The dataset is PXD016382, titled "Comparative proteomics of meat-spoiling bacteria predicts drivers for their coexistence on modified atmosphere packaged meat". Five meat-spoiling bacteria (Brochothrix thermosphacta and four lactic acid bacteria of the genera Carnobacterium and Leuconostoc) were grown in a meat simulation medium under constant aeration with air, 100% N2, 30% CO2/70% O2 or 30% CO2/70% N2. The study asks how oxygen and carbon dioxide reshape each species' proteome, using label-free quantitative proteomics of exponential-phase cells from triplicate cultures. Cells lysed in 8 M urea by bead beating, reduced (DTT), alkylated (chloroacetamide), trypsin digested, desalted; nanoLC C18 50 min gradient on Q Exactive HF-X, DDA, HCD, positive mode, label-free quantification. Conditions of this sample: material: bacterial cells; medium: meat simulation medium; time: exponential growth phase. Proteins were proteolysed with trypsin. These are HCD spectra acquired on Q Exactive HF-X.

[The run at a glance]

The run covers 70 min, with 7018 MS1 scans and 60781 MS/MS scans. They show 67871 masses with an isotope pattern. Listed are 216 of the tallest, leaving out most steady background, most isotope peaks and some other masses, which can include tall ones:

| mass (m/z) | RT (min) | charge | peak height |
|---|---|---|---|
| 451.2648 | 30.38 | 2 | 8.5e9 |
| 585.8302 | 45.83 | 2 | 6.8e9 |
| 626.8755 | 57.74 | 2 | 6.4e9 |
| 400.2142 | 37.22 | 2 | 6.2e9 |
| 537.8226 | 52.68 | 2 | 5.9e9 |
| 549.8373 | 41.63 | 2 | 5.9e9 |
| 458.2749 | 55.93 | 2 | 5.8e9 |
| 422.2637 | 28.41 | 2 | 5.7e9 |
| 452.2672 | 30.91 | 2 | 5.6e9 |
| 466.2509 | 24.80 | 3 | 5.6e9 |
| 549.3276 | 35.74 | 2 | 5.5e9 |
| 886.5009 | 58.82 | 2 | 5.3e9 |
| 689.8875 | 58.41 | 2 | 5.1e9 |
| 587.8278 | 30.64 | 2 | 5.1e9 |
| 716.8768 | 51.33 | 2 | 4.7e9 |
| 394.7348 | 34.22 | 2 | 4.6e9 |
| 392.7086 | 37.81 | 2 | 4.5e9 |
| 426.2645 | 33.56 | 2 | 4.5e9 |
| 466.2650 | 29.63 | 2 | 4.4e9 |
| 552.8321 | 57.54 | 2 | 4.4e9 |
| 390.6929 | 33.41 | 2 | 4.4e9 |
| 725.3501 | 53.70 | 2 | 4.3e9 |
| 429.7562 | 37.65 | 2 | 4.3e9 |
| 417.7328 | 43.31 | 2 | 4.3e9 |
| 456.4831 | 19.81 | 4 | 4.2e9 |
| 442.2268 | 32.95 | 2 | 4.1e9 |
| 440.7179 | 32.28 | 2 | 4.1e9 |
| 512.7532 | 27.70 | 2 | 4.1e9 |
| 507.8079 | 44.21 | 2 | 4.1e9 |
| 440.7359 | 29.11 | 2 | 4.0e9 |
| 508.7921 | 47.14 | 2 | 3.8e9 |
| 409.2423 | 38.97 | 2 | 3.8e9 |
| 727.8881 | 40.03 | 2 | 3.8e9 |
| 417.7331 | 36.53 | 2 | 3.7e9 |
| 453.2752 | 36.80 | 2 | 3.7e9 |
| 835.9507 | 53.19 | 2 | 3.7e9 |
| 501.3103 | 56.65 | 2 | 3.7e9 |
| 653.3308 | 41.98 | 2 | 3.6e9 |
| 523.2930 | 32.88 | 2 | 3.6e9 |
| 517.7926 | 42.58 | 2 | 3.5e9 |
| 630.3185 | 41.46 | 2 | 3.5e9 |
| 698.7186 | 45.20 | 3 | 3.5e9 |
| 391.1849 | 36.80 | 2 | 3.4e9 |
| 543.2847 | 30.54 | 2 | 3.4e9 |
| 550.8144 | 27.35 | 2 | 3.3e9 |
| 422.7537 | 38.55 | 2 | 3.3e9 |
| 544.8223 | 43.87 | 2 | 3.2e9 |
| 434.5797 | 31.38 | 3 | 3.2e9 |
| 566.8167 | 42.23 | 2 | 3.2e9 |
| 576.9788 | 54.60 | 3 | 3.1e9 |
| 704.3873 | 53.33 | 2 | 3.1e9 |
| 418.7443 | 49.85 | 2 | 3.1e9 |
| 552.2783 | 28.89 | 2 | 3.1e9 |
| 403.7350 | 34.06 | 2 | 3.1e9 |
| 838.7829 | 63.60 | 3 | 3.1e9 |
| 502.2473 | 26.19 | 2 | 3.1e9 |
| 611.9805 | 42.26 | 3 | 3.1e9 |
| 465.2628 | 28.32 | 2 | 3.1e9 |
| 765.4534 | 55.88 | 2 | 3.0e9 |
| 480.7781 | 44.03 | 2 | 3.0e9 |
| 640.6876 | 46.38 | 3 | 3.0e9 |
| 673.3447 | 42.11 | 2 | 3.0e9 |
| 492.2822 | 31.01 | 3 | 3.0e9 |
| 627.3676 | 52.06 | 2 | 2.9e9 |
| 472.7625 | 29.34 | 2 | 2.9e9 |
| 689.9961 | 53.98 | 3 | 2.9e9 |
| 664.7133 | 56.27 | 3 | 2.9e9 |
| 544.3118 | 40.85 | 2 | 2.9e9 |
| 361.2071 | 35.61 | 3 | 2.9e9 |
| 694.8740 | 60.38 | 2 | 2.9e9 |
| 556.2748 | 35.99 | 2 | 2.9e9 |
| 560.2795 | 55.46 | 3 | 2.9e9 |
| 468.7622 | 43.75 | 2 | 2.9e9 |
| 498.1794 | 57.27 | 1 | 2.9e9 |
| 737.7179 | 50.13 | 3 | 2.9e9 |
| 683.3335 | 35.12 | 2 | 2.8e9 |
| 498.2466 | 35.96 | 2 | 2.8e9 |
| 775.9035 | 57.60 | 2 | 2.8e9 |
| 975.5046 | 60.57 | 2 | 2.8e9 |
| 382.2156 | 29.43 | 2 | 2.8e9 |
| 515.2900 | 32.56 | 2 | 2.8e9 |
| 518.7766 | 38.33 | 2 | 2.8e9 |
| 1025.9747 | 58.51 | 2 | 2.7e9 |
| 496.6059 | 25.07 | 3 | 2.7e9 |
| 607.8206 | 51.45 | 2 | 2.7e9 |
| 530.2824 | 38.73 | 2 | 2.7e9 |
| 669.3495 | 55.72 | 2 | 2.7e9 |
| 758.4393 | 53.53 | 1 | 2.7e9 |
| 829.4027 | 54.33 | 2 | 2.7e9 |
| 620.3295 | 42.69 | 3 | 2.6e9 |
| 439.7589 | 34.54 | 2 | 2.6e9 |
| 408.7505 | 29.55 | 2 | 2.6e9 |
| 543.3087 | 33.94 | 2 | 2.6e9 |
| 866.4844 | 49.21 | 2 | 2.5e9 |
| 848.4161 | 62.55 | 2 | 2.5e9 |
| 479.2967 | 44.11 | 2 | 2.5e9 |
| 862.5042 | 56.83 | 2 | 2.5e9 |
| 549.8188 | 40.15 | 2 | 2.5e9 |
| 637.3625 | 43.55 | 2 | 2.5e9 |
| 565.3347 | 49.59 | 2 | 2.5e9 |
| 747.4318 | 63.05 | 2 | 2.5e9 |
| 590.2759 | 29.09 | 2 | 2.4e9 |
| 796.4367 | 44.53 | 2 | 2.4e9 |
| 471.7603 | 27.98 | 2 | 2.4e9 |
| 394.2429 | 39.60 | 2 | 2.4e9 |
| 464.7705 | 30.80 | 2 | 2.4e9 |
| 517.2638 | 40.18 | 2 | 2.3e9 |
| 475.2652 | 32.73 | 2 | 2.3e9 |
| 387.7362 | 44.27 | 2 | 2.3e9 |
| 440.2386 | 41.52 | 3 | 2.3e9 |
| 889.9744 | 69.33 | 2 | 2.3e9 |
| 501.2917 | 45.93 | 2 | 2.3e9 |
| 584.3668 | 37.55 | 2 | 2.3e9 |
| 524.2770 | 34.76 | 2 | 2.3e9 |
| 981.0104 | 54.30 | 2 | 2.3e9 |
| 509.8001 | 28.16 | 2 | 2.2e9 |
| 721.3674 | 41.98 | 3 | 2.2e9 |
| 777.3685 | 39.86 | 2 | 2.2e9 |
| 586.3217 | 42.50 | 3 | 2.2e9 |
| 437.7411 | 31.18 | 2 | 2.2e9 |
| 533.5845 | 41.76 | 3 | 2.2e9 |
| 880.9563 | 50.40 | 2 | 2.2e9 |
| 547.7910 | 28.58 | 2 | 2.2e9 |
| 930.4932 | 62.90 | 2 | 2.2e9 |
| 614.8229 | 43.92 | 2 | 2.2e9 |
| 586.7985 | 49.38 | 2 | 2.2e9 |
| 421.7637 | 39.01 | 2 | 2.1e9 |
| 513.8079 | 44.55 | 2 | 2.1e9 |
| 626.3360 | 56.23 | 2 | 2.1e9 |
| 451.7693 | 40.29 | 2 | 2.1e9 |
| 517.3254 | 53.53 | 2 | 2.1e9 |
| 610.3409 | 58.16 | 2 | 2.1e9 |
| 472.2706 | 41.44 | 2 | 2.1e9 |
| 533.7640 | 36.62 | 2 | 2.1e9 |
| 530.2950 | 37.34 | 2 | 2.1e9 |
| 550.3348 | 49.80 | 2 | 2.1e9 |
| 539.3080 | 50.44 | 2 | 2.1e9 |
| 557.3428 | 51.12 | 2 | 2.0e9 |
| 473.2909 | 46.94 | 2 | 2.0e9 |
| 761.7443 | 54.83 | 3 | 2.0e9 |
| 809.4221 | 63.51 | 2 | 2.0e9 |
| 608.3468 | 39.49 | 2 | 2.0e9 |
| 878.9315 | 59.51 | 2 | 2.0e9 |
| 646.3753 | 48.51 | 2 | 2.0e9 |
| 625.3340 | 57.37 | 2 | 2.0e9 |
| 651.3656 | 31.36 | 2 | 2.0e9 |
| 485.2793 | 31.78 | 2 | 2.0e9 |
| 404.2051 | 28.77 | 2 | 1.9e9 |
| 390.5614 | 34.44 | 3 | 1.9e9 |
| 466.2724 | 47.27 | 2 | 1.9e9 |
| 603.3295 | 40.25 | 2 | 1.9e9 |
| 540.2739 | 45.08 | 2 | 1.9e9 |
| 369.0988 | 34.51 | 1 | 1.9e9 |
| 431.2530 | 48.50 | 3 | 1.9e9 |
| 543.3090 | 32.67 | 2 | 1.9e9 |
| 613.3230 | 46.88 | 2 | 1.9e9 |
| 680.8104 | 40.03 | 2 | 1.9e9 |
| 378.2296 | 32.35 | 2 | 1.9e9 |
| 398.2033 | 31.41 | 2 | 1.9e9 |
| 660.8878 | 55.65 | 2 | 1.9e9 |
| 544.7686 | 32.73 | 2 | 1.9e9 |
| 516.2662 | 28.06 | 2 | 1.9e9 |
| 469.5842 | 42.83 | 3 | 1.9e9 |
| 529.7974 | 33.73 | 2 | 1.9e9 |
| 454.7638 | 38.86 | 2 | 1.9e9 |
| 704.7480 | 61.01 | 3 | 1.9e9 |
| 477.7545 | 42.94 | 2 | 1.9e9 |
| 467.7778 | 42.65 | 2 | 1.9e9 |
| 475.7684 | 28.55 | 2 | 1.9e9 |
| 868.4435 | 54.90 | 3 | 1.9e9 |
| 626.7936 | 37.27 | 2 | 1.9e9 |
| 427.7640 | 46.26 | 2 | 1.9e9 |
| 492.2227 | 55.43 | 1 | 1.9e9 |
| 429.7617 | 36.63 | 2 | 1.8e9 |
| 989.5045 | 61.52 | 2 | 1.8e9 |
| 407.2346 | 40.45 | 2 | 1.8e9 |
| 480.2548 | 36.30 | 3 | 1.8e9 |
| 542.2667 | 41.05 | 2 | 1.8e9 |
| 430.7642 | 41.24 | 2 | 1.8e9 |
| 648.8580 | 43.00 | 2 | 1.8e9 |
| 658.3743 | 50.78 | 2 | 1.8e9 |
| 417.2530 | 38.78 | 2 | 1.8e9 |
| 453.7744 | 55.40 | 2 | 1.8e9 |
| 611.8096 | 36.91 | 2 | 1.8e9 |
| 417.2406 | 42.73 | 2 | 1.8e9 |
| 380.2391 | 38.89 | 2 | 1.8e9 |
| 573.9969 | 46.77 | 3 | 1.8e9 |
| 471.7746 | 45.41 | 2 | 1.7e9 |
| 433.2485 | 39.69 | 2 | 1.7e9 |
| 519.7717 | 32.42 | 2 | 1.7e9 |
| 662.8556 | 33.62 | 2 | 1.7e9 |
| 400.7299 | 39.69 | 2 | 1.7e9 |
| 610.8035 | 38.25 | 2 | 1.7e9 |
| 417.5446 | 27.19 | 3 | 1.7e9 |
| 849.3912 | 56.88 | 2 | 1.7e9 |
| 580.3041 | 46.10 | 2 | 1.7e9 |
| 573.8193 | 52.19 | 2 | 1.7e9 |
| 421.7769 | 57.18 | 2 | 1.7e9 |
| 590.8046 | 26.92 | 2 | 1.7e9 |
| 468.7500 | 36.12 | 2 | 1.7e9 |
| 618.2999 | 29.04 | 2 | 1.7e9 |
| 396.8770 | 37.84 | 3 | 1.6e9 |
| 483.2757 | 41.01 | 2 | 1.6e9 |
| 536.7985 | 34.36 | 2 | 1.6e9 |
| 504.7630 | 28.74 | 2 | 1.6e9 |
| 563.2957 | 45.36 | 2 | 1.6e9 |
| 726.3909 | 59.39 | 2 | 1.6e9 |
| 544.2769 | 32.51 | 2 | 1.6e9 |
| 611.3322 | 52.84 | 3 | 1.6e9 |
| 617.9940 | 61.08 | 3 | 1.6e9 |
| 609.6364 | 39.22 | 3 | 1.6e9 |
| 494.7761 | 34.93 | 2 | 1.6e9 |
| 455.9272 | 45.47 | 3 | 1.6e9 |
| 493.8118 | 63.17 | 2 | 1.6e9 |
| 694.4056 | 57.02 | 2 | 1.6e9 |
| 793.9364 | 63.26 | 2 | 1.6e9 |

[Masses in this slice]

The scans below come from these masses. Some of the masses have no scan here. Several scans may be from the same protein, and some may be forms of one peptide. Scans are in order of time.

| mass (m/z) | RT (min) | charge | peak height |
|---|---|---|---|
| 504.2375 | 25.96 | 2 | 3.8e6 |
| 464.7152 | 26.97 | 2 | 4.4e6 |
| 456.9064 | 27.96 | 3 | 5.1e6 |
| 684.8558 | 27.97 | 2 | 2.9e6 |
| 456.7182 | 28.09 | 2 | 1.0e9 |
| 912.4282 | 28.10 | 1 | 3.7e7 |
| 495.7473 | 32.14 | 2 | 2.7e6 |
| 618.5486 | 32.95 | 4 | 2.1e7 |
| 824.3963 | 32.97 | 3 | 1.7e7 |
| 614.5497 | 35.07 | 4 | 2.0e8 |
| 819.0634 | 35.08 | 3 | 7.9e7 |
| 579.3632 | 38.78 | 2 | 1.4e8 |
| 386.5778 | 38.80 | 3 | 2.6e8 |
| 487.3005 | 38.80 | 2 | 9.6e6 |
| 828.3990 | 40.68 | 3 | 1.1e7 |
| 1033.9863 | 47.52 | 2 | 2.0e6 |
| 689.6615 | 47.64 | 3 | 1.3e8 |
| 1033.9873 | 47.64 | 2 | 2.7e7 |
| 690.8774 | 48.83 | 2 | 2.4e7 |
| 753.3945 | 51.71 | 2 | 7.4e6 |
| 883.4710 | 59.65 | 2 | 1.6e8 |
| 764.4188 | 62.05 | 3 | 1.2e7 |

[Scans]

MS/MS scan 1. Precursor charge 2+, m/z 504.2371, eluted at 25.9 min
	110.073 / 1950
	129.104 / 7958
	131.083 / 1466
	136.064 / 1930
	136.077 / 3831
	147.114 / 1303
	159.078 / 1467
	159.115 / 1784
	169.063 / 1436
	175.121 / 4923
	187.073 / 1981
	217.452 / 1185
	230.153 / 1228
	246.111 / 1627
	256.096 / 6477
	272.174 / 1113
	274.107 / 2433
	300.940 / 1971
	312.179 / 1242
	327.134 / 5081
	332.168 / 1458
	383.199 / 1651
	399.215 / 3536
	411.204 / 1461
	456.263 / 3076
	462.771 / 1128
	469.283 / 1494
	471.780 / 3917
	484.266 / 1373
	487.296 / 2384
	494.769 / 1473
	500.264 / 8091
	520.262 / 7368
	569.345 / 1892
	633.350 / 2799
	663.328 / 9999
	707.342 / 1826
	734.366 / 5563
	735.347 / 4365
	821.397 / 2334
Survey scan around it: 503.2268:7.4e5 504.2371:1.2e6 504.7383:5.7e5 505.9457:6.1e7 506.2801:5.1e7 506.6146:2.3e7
Assigned peaks: 110.073 Imm-H; 136.077 Imm-Y; 159.078 a(2); 169.063 b(2)-H2O; 175.121 y(1); 187.073 b(2); 246.111 a(3); 256.096 b(3)-H2O; 274.107 b(3); 312.179 y(2); 327.134 b(4)-H2O; 332.168 y(5)^2+; 399.215 y(3); 411.204 y(7)^2+; 500.264 y(4); 663.328 y(5); 734.366 y(6); 821.397 y(7)
Rank 1: [Formyl]-SASAYTSHR 75% or S[Formyl]ASAYTSHR 10%
Protein: Large ribosomal subunit protein bL35 (rpmI, A0AB35FYE1)

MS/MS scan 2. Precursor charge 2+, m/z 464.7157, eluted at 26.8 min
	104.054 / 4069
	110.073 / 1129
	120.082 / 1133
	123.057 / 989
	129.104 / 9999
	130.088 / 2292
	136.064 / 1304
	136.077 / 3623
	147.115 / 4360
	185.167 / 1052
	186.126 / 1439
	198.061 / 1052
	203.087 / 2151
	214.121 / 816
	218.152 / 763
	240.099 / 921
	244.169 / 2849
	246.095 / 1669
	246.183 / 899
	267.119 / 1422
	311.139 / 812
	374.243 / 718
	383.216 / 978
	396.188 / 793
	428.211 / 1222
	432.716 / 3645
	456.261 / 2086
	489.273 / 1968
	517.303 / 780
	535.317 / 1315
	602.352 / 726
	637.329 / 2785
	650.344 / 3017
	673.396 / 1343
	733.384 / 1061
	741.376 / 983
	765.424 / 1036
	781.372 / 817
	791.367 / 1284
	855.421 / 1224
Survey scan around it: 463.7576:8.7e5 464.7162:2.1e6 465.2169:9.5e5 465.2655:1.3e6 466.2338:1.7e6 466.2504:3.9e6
Assigned peaks: 104.054 Imm-M; 129.104 y(1)-H2O; 130.088 y(1)-NH3; 147.115 y(1); 246.183 y(2); 432.716 p-CH4SO^2+; 517.303 y(5)-H2O; 535.317 y(5); 650.344 y(6)
Rank 1: M[Oxidation]MDSTTVK 90% or MM[Oxidation]DSTTVK 10%
Protein: Large ribosomal subunit protein bL35 (rpmI, A0AB35FYE1)

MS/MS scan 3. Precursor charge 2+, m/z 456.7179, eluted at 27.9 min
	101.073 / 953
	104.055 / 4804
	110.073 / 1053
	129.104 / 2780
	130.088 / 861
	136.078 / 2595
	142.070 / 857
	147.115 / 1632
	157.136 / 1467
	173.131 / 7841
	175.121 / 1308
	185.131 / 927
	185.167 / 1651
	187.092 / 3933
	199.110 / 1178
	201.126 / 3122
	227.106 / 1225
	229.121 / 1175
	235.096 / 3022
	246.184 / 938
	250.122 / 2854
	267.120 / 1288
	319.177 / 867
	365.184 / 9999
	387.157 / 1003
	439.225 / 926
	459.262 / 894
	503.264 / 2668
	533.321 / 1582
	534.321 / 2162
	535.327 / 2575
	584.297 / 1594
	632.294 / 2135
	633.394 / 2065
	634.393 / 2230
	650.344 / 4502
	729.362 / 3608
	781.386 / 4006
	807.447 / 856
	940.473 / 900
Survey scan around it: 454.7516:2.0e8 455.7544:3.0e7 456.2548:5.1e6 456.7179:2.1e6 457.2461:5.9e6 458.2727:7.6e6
Relative to scan 2, the neutral mass is about 16.00 Da lighter. The peaks in common include that scan's y(1), y(2) and y(6).
Assigned peaks: 104.055 Imm-M; 130.088 y(1)-NH3; 147.115 y(1); 235.096 a(2); 246.184 y(2); 650.344 y(6); 781.386 y(7)
Rank 1: MMDSTTVK 98%
Protein: Large ribosomal subunit protein bL35 (rpmI, A0AB35FYE1)

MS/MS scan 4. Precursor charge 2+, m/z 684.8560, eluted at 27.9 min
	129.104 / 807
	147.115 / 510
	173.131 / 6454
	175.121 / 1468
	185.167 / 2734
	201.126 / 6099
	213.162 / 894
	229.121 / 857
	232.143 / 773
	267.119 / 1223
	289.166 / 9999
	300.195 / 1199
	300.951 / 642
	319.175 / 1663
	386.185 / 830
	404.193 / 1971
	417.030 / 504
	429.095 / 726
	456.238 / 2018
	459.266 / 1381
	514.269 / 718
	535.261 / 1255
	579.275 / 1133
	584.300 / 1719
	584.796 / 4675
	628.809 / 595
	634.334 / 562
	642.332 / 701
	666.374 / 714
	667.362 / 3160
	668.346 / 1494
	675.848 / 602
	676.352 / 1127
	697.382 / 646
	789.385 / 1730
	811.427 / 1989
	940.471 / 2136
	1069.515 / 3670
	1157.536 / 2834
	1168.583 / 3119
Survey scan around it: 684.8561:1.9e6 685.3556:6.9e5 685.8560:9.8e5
Assigned peaks: 173.131 a(2); 175.121 y(1); 201.126 b(2); 229.121 int VE; 232.143 y(2); 300.195 b(3); 319.175 y(3); 456.238 y(4); 535.261 y(9)^2+; 584.300 y(5); 584.796 y(10)^2+; 634.334 y(11)^2+; 675.848 p-H2O^2+; 697.382 y(6); 811.427 y(7); 940.471 y(8); 1069.515 y(9); 1168.583 y(10)
Rank 1: TVVEENIQHSGR 99%
Protein: Thioredoxin family protein (KII88_08845, A0AB35G0Y3)

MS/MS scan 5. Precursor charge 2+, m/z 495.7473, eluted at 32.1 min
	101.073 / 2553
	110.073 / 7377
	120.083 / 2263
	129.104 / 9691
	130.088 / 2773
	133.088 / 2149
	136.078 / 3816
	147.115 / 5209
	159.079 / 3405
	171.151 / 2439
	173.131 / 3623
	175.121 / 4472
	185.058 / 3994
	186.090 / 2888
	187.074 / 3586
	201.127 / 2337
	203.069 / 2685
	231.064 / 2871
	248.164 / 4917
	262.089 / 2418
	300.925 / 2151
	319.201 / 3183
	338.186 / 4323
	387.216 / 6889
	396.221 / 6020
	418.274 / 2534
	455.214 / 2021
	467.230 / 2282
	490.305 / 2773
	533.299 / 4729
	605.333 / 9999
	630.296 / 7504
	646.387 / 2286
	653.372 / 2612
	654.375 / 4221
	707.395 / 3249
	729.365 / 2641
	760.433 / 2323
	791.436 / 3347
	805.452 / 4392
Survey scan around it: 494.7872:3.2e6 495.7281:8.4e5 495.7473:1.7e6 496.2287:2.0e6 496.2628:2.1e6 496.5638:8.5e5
Assigned peaks: 129.104 y(1)-H2O; 130.088 y(1)-NH3; 147.115 y(1); 201.127 y(4)-NH3^2+; 203.069 a(2); 231.064 b(2); 248.164 y(2); 319.201 y(3); 418.274 y(4); 533.299 y(5); 646.387 y(6); 760.433 y(7)
Rank 1: DDNLDVATK 99%
Protein: Thioredoxin family protein (KII88_08845, A0AB35G0Y3)

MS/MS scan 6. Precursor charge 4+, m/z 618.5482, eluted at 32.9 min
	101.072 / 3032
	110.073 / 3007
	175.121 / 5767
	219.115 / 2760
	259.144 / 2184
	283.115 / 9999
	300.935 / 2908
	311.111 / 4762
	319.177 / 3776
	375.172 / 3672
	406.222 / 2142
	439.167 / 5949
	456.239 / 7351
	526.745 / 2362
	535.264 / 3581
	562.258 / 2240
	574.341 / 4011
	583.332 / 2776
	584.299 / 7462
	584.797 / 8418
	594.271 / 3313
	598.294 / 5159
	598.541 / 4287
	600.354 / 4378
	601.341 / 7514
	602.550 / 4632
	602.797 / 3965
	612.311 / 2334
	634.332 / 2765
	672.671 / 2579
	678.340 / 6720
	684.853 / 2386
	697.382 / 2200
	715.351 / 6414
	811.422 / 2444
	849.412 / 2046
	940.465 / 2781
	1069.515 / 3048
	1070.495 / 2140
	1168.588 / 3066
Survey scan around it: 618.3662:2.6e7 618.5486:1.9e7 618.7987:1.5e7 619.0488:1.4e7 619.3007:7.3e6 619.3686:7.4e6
Against scan 4, this peptide measures about 1102.47 Da heavier. Recurring here: that scan's y(6), y(7), y(8), y(9), y(9)^2+, y(10), y(10)^2+ and y(11)^2+.
Assigned peaks: 101.072 Imm-Q; 110.073 Imm-H; 175.121 y(1); 283.115 a(2); 311.111 b(2); 319.177 y(3); 375.172 b(3)-CH4SO; 406.222 y(7)^2+; 439.167 b(3); 456.239 y(4); 526.745 y(9)-NH3^2+; 535.264 y(9)^2+; 584.299 y(5); 584.797 y(10)^2+; 602.550 p-CH4SO^4+; 602.797 p-CH4SO^4+ isotope; 612.311 y(16)^3+; 634.332 y(11)^2+; 678.340 y(18)^3+; 684.853 y(12)^2+; 697.382 y(6); 811.422 y(7); 940.465 y(8); 1069.515 y(9); 1168.588 y(10)
Rank 1: M[Oxidation]YQPTHNTNTVVEENIQHSGR 99%
Protein: Thioredoxin family protein (KII88_08845, A0AB35G0Y3)

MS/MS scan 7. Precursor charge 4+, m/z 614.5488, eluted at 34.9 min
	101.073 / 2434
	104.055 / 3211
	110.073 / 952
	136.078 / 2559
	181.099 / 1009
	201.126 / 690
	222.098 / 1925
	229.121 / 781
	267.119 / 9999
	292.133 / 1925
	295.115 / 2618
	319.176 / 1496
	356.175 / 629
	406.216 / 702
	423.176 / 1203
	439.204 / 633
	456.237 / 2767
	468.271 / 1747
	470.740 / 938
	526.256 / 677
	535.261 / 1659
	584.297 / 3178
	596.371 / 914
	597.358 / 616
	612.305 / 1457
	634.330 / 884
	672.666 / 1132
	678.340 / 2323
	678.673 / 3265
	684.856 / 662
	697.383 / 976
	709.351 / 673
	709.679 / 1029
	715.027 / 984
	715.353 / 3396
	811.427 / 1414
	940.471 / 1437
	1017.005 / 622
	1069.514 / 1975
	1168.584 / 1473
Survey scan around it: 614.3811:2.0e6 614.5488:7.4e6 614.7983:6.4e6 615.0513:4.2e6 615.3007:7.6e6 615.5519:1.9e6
Against scan 6, this peptide measures about 16.00 Da lighter. Recurring here: scan 6's y(8), y(9), y(9)^2+, y(10), y(11)^2+, y(12)^2+, y(16)^3+ and y(18)^3+. Moved by the same mass: scan 6's b(2) to 295.115, b(3) to 423.176.
Assigned peaks: 101.073 Imm-Q; 104.055 Imm-M; 110.073 Imm-H; 136.078 Imm-Y; 201.126 int TV; 229.121 int VE; 267.119 a(2); 292.133 int YQ; 295.115 b(2); 319.176 y(3); 406.216 y(7)^2+; 423.176 b(3); 456.237 y(4); 470.740 y(8)^2+; 526.256 y(9)-H2O^2+; 535.261 y(9)^2+; 584.297 y(5); 612.305 y(16)^3+; 634.330 y(11)^2+; 678.340 y(18)^3+; 678.673 y(18)^3+ isotope; 684.856 y(12)^2+; 697.383 y(6); 811.427 y(7); 940.471 y(8); 1017.005 y(18)^2+; 1069.514 y(9); 1168.584 y(10)
Rank 1: MYQPTHNTNTVVEENIQHSGR 99%
Protein: Thioredoxin family protein (KII88_08845, A0AB35G0Y3)

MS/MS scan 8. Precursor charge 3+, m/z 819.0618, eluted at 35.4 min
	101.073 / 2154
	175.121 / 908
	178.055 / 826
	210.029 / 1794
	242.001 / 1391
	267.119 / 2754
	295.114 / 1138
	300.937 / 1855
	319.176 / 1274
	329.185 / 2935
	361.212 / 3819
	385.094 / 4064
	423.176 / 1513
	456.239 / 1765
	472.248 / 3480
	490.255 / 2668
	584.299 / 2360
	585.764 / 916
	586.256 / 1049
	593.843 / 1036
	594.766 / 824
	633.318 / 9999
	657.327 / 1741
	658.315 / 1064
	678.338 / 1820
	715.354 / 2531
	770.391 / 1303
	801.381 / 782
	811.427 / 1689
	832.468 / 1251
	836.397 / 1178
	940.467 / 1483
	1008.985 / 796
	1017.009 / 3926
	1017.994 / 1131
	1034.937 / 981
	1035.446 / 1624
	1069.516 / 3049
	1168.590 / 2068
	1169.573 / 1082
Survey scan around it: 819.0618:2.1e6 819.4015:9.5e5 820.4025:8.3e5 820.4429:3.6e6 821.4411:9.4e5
The same neutral mass as scan 7, in a different charge state and at about the same time. Recurring here: scan 7's y(4), y(5), y(7), y(8), y(9), y(10), y(18)^2+ and y(18)^3+.
Assigned peaks: 101.073 Imm-Q; 175.121 y(1); 267.119 a(2); 295.114 b(2); 319.176 y(3); 423.176 b(3); 456.239 y(4); 584.299 y(5); 585.764 b(10)-H2O^2+; 586.256 b(10)-NH3^2+; 594.766 b(10)^2+; 678.338 y(18)^3+; 811.427 y(7); 940.467 y(8); 1017.009 y(18)^2+; 1069.516 y(9); 1168.590 y(10)
Rank 1: MYQPTHNTNTVVEENIQHSGR 99%
Protein: Thioredoxin family protein (KII88_08845, A0AB35G0Y3)

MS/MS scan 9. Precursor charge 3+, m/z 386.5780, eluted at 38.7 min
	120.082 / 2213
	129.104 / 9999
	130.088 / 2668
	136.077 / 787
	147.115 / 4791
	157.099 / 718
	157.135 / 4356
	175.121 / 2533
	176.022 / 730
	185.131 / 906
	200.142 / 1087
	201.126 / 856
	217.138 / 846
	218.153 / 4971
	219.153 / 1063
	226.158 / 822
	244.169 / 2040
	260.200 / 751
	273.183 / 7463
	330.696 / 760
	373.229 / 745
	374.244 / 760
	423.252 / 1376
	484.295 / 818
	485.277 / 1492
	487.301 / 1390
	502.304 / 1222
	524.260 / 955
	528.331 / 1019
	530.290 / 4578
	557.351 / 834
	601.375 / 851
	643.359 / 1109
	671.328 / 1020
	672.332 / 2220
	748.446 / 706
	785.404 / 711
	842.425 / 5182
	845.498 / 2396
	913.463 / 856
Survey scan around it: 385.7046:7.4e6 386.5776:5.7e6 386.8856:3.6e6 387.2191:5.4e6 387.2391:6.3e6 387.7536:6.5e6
Assigned peaks: 120.082 Imm-F; 129.104 y(1)-H2O; 130.088 y(1)-NH3; 147.115 y(1); 157.135 a(2); 185.131 b(2); 260.200 y(2); 373.229 int KPF; 374.244 y(3); 423.252 y(7)^2+; 484.295 y(4)-H2O; 485.277 y(4)-NH3; 487.301 y(8)^2+; 502.304 y(4); 557.351 b(5); 601.375 y(5); 748.446 y(6); 845.498 y(7)
Rank 1: AIKPFVQNIK 99%
Protein: Thioredoxin family protein (KII88_08845, A0AB35G0Y3)

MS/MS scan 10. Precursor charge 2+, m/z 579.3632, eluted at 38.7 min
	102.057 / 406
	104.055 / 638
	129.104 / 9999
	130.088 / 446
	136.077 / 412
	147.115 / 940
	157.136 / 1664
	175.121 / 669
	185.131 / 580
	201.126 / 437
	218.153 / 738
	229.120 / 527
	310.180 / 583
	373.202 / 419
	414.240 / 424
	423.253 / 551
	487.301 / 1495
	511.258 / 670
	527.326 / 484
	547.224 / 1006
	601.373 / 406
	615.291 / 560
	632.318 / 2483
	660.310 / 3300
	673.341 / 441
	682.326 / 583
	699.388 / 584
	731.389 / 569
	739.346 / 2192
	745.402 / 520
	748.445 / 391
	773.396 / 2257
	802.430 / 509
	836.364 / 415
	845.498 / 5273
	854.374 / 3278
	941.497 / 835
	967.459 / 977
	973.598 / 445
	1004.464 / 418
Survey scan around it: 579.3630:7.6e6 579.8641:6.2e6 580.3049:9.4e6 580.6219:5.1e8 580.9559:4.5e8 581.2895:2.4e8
Same neutral mass as scan 9, at another charge and at about the same time. The peaks in common include that scan's b(2), y(1), y(5), y(6), y(7), y(7)^2+ and y(8)^2+.
Assigned peaks: 129.104 y(1)-H2O; 130.088 y(1)-NH3; 147.115 y(1); 157.136 a(2); 185.131 b(2); 423.253 y(7)^2+; 487.301 y(8)^2+; 601.373 y(5); 699.388 int PFVQNI; 748.445 y(6); 845.498 y(7); 973.598 y(8)
Rank 1: AIKPFVQNIK 99%
Protein: Thioredoxin family protein (KII88_08845, A0AB35G0Y3)
Further peaks fit a co-eluting peptide: KGEMINMEAVGNGQTR, charge 3, m/z 578.95; its peaks: 175.121 y(1); 632.318 y(6); 673.341 b(6); 731.389 y(7); 802.430 y(8); 1004.464 b(9)

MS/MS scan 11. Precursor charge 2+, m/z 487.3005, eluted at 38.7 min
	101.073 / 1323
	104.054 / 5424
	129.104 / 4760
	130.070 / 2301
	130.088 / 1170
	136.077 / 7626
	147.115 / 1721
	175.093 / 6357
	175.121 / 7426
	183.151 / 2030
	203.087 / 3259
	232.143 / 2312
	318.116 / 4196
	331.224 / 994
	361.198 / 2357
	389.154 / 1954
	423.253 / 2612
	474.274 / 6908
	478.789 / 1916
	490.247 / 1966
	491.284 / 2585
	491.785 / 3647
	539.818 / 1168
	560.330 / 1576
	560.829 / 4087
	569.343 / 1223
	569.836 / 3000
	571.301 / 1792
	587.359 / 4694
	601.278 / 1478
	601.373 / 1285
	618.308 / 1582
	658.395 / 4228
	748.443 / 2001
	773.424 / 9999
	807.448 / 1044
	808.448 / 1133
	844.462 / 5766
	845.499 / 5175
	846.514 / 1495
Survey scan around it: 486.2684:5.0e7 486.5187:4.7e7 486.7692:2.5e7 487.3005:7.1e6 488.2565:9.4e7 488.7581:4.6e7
Relative to scan 10, this peptide measures about 184.13 Da lighter. The two peak together, so the shorter may have broken off the longer in the ion source. Shared peaks include that scan's y(1), y(5), y(6), y(7) and y(7)^2+.
Assigned peaks: 101.073 Imm-Q; 129.104 y(1)-H2O; 130.088 y(1)-NH3; 147.115 y(1); 423.253 y(7)^2+; 478.789 p-NH3^2+; 601.373 y(5); 748.443 y(6); 845.499 y(7)
Rank 1: KPFVQNIK 85% or something unlisted 15%
Protein: Thioredoxin family protein (KII88_08845, A0AB35G0Y3)

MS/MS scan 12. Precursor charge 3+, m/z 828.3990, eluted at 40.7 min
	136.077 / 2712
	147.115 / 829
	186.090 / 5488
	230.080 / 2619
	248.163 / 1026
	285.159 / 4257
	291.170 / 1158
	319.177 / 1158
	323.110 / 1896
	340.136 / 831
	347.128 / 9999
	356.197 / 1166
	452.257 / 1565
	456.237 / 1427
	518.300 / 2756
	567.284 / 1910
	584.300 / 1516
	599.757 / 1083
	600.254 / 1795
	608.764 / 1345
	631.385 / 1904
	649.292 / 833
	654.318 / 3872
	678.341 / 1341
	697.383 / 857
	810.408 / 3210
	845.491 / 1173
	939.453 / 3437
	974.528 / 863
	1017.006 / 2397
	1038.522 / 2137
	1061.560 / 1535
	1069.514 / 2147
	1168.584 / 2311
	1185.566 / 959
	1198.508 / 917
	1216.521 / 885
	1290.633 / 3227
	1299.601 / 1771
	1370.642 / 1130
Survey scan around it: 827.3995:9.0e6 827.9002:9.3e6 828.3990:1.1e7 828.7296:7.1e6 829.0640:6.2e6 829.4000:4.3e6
Assigned peaks: 136.077 Imm-Y; 319.177 y(3); 323.110 b(2); 356.197 int NIQ; 456.237 y(4); 584.300 y(5); 599.757 b(10)-H2O^2+; 600.254 b(10)-NH3^2+; 608.764 b(10)^2+; 649.292 b(11)-H2O^2+; 678.341 y(18)^3+; 697.383 y(6); 1017.006 y(18)^2+; 1069.514 y(9); 1168.584 y(10); 1198.508 b(10)-H2O; 1216.521 b(10)
Rank 1: [Formyl]-MYQPTHNTNTVVEENIQHSGR 30% or something unlisted 70%
Protein: Thioredoxin family protein (KII88_08845, A0AB35G0Y3), if the peptide is right

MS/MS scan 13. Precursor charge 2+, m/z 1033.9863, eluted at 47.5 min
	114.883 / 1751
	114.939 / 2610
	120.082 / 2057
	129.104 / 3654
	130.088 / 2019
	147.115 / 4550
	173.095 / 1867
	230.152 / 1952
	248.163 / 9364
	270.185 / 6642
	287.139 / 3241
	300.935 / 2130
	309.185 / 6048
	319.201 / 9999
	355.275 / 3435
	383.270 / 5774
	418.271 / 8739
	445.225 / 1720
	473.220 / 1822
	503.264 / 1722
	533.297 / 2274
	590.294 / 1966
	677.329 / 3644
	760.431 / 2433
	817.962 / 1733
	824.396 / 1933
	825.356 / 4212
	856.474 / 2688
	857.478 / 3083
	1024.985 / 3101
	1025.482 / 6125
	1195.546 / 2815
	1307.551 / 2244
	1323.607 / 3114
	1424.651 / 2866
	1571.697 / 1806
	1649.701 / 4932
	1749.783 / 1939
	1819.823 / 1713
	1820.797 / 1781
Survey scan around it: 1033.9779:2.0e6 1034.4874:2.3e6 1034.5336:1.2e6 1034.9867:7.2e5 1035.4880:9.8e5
Relative to scan 5, this peptide measures about 1076.48 Da heavier. Shared peaks include that scan's y(1), y(2), y(3), y(4), y(5) and y(7). Moved by the same mass: scan 5's b(2) to 1307.551 (b(11) here).
Assigned peaks: 120.082 Imm-F; 129.104 y(1)-H2O; 130.088 y(1)-NH3; 147.115 y(1); 173.095 b(2); 230.152 y(2)-H2O; 248.163 y(2); 287.139 b(3); 319.201 y(3); 418.271 y(4); 445.225 a(4); 473.220 b(4); 533.297 y(5); 760.431 y(7); 825.356 b(14)^2+; 1024.985 p-H2O^2+; 1025.482 p-NH3^2+; 1307.551 b(11); 1649.701 b(14); 1819.823 b(16)
Rank 1: TANWFDADRDDNLDVATK 99%
Protein: Thioredoxin family protein (KII88_08845, A0AB35G0Y3)

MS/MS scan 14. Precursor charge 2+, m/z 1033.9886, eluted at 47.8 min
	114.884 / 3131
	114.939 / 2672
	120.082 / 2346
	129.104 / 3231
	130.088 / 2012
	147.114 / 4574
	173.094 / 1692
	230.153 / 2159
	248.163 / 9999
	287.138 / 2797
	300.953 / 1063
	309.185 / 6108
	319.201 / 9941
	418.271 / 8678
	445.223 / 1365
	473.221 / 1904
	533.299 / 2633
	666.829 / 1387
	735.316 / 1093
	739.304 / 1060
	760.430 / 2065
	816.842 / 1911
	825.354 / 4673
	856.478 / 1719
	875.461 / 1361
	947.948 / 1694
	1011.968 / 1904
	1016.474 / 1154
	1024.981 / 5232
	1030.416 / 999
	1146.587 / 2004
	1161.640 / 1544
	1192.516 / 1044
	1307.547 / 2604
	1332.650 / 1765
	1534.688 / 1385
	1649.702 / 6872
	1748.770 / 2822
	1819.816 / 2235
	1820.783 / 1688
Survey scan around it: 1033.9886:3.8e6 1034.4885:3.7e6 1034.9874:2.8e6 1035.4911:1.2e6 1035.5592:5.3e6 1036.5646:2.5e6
Same precursor as scan 13 and at about the same time. Shared peaks include scan 13's b(14)^2+, b(16), y(1), y(2), y(3), y(4), y(5) and y(7).
Assigned peaks: 120.082 Imm-F; 129.104 y(1)-H2O; 130.088 y(1)-NH3; 147.114 y(1); 173.094 b(2); 230.153 y(2)-H2O; 248.163 y(2); 287.138 b(3); 319.201 y(3); 418.271 y(4); 445.223 a(4); 473.221 b(4); 533.299 y(5); 666.829 y(12)^2+; 735.316 b(6); 760.430 y(7); 816.842 b(14)-NH3^2+; 825.354 b(14)^2+; 875.461 y(8); 947.948 y(16)^2+; 1024.981 p-H2O^2+; 1146.587 y(10); 1192.516 b(10); 1307.547 b(11); 1332.650 y(12); 1649.702 b(14); 1748.770 b(15); 1819.816 b(16)
Rank 1: TANWFDADRDDNLDVATK 99%
Protein: Thioredoxin family protein (KII88_08845, A0AB35G0Y3)

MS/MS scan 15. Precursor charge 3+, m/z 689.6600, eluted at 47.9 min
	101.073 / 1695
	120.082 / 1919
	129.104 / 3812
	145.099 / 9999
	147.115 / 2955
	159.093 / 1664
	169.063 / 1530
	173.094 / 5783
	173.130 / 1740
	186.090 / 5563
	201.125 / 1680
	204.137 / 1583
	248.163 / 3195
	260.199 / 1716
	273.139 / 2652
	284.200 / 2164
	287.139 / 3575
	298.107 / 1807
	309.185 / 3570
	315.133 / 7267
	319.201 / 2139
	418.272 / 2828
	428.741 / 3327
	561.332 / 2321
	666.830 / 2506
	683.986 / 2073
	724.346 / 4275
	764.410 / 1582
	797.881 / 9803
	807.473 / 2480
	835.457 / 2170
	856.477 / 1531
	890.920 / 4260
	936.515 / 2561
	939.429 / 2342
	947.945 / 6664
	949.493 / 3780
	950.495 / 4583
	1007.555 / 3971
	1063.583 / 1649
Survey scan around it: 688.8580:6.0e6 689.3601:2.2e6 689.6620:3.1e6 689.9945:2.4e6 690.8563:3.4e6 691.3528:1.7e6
Same neutral mass as scan 13, at another charge and at about the same time. Shared peaks include scan 13's b(2), b(3), y(1), y(2), y(3) and y(4).
Assigned peaks: 120.082 Imm-F; 129.104 y(1)-H2O; 145.099 a(2); 147.115 y(1); 159.093 Imm-W; 173.094 b(2); 186.090 int AN; 201.125 y(4)-NH3^2+; 248.163 y(2); 287.139 b(3); 319.201 y(3); 418.272 y(4); 666.830 y(12)^2+; 683.986 p-NH3^3+; 724.346 y(13)^2+; 797.881 y(14)^2+; 890.920 y(15)^2+; 939.429 y(16)-NH3^2+; 947.945 y(16)^2+
Rank 1: TANWFDADRDDNLDVATK 99%
Protein: Thioredoxin family protein (KII88_08845, A0AB35G0Y3)

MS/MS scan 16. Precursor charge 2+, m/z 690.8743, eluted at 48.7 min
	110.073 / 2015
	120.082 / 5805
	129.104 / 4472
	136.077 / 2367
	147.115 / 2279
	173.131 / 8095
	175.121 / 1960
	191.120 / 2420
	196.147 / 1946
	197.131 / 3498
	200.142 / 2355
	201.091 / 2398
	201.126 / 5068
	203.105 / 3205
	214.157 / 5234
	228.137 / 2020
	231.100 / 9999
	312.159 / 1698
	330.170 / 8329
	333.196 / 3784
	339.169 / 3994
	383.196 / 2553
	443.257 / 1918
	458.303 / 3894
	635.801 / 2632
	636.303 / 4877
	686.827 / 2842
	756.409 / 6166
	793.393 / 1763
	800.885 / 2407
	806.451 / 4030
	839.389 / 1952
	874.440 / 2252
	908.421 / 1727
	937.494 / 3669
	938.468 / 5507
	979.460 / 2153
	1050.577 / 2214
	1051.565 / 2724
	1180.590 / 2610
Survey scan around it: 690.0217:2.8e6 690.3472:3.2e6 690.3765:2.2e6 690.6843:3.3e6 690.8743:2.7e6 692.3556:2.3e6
Assigned peaks: none
Rank 1: no peptide assigned

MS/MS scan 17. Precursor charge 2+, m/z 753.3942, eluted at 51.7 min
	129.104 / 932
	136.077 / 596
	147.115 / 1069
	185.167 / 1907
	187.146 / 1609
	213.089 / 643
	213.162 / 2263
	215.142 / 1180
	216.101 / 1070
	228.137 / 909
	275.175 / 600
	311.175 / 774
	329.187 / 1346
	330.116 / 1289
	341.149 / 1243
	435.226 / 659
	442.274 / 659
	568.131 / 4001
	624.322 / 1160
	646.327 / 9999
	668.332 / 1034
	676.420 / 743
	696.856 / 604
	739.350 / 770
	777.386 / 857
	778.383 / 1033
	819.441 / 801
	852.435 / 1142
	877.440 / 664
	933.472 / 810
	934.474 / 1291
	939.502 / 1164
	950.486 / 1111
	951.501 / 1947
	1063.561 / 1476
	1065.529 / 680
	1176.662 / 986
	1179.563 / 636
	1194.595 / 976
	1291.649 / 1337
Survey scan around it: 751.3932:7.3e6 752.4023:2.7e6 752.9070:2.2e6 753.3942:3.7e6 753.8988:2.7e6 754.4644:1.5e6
Assigned peaks: 129.104 y(1)-H2O; 136.077 Imm-Y; 147.115 y(1); 185.167 int VL-CO; 187.146 a(2); 213.089 int PD; 213.162 int VL; 215.142 b(2); 228.137 int QV; 275.175 y(2); 341.149 int PDQ; 624.322 y(4); 646.327 y(10)^2+; 668.332 int PDQVLD; 696.856 y(11)^2+; 739.350 y(5); 852.435 y(6); 934.474 y(7)-NH3; 951.501 y(7); 1194.595 y(9); 1291.649 y(10)
Rank 1: LTPDQVLDWYQK 99%
Protein: Thioredoxin family protein (KII88_08845, A0AB35G0Y3) (or a close relative)
Further peaks fit a co-eluting peptide: NTIIIMTSNLGATR, charge 2, m/z 752.92; its peaks: 216.101 b(2); 329.187 b(3); 442.274 b(4); 819.441 y(8); 950.486 y(9); 1176.662 y(11)

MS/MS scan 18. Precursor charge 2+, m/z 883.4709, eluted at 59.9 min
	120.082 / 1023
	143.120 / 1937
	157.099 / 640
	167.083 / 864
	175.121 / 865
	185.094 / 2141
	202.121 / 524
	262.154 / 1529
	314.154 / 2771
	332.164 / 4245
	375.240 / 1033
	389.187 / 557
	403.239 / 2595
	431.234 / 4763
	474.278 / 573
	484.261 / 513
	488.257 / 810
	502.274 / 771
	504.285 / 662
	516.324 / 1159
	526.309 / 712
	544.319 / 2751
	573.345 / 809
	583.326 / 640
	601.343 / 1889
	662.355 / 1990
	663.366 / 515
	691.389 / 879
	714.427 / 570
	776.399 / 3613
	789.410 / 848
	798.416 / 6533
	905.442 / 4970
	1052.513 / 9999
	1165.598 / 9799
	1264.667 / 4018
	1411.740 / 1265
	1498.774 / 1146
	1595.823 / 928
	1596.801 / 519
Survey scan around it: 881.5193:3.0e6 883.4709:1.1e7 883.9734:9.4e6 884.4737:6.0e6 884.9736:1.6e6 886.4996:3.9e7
Assigned peaks: 120.082 Imm-F; 143.120 a(2); 157.099 int PS-CO; 167.083 int PS-H2O; 175.121 y(1); 185.094 int PS; 262.154 y(2); 314.154 int PSF-H2O; 332.164 int PSF; 375.240 y(3); 431.234 int PSFV; 474.278 a(5); 484.261 b(5)-H2O; 502.274 b(5); 504.285 y(4); 544.319 int PSFVL; 573.345 a(6); 583.326 b(6)-H2O; 601.343 b(6); 662.355 y(6); 691.389 int PSFVLF; 714.427 b(7); 776.399 y(7); 789.410 y(14)-H2O^2+; 798.416 y(14)^2+; 905.442 y(8); 1052.513 y(9); 1165.598 y(10); 1264.667 y(11); 1411.740 y(12); 1498.774 y(13); 1595.823 y(14)
Rank 1: GIPSFVLFENGTEISR 99%
Protein: Thioredoxin family protein (KII88_08845, A0AB35G0Y3)

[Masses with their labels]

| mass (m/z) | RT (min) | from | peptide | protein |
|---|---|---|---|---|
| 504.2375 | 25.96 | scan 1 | [Formyl]-SASAYTSHR (site uncertain) | rpmI |
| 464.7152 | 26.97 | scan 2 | M[Oxidation]MDSTTVK (site uncertain) | rpmI |
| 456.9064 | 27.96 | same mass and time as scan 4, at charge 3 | TVVEENIQHSGR | Thioredoxin family protein (A0AB35G0Y3) |
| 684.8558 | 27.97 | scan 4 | TVVEENIQHSGR | Thioredoxin family protein (A0AB35G0Y3) |
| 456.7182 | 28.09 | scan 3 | MMDSTTVK | rpmI |
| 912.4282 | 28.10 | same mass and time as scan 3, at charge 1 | MMDSTTVK | rpmI |
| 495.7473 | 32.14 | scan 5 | DDNLDVATK | Thioredoxin family protein (A0AB35G0Y3) |
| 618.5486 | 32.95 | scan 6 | M[Oxidation]YQPTHNTNTVVEENIQHSGR | Thioredoxin family protein (A0AB35G0Y3) |
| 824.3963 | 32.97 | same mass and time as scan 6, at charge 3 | M[Oxidation]YQPTHNTNTVVEENIQHSGR | Thioredoxin family protein (A0AB35G0Y3) |
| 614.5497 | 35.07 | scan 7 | MYQPTHNTNTVVEENIQHSGR | Thioredoxin family protein (A0AB35G0Y3) |
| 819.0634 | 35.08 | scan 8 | MYQPTHNTNTVVEENIQHSGR | Thioredoxin family protein (A0AB35G0Y3) |
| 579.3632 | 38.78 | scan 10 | AIKPFVQNIK | Thioredoxin family protein (A0AB35G0Y3) |
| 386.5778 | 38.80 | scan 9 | AIKPFVQNIK | Thioredoxin family protein (A0AB35G0Y3) |
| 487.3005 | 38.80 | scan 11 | KPFVQNIK | Thioredoxin family protein (A0AB35G0Y3) |
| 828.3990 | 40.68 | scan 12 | [Formyl]-MYQPTHNTNTVVEENIQHSGR (only a guess) | Thioredoxin family protein (A0AB35G0Y3), if the peptide is right |
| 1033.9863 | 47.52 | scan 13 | TANWFDADRDDNLDVATK | Thioredoxin family protein (A0AB35G0Y3) |
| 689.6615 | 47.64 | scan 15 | TANWFDADRDDNLDVATK | Thioredoxin family protein (A0AB35G0Y3) |
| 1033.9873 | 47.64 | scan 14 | TANWFDADRDDNLDVATK | Thioredoxin family protein (A0AB35G0Y3) |
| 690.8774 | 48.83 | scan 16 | unlabelled | - |
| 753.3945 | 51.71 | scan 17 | LTPDQVLDWYQK | Thioredoxin family protein (A0AB35G0Y3) (or a close relative) |
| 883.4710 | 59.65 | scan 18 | GIPSFVLFENGTEISR | Thioredoxin family protein (A0AB35G0Y3) |
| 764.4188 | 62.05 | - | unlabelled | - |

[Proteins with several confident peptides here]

- Scans 1, 2 and 3: 2 peptides of Large ribosomal subunit protein bL35 (rpmI, A0AB35FYE1). These scans cover residues 24-32 and 49-56 of its 65 residues.
- Scans 4, 5, 6, 7, 8, 9, 10, 11, 13, 14, 15, 17 and 18: 8 peptides of Thioredoxin family protein (KII88_08845, A0AB35G0Y3). These scans cover residues 1-21, 36-45, 51-68, 73-88 and 95-106 of its 108 residues. 1 of the peptides could also come from a close relative. Scan 12 may belong here too.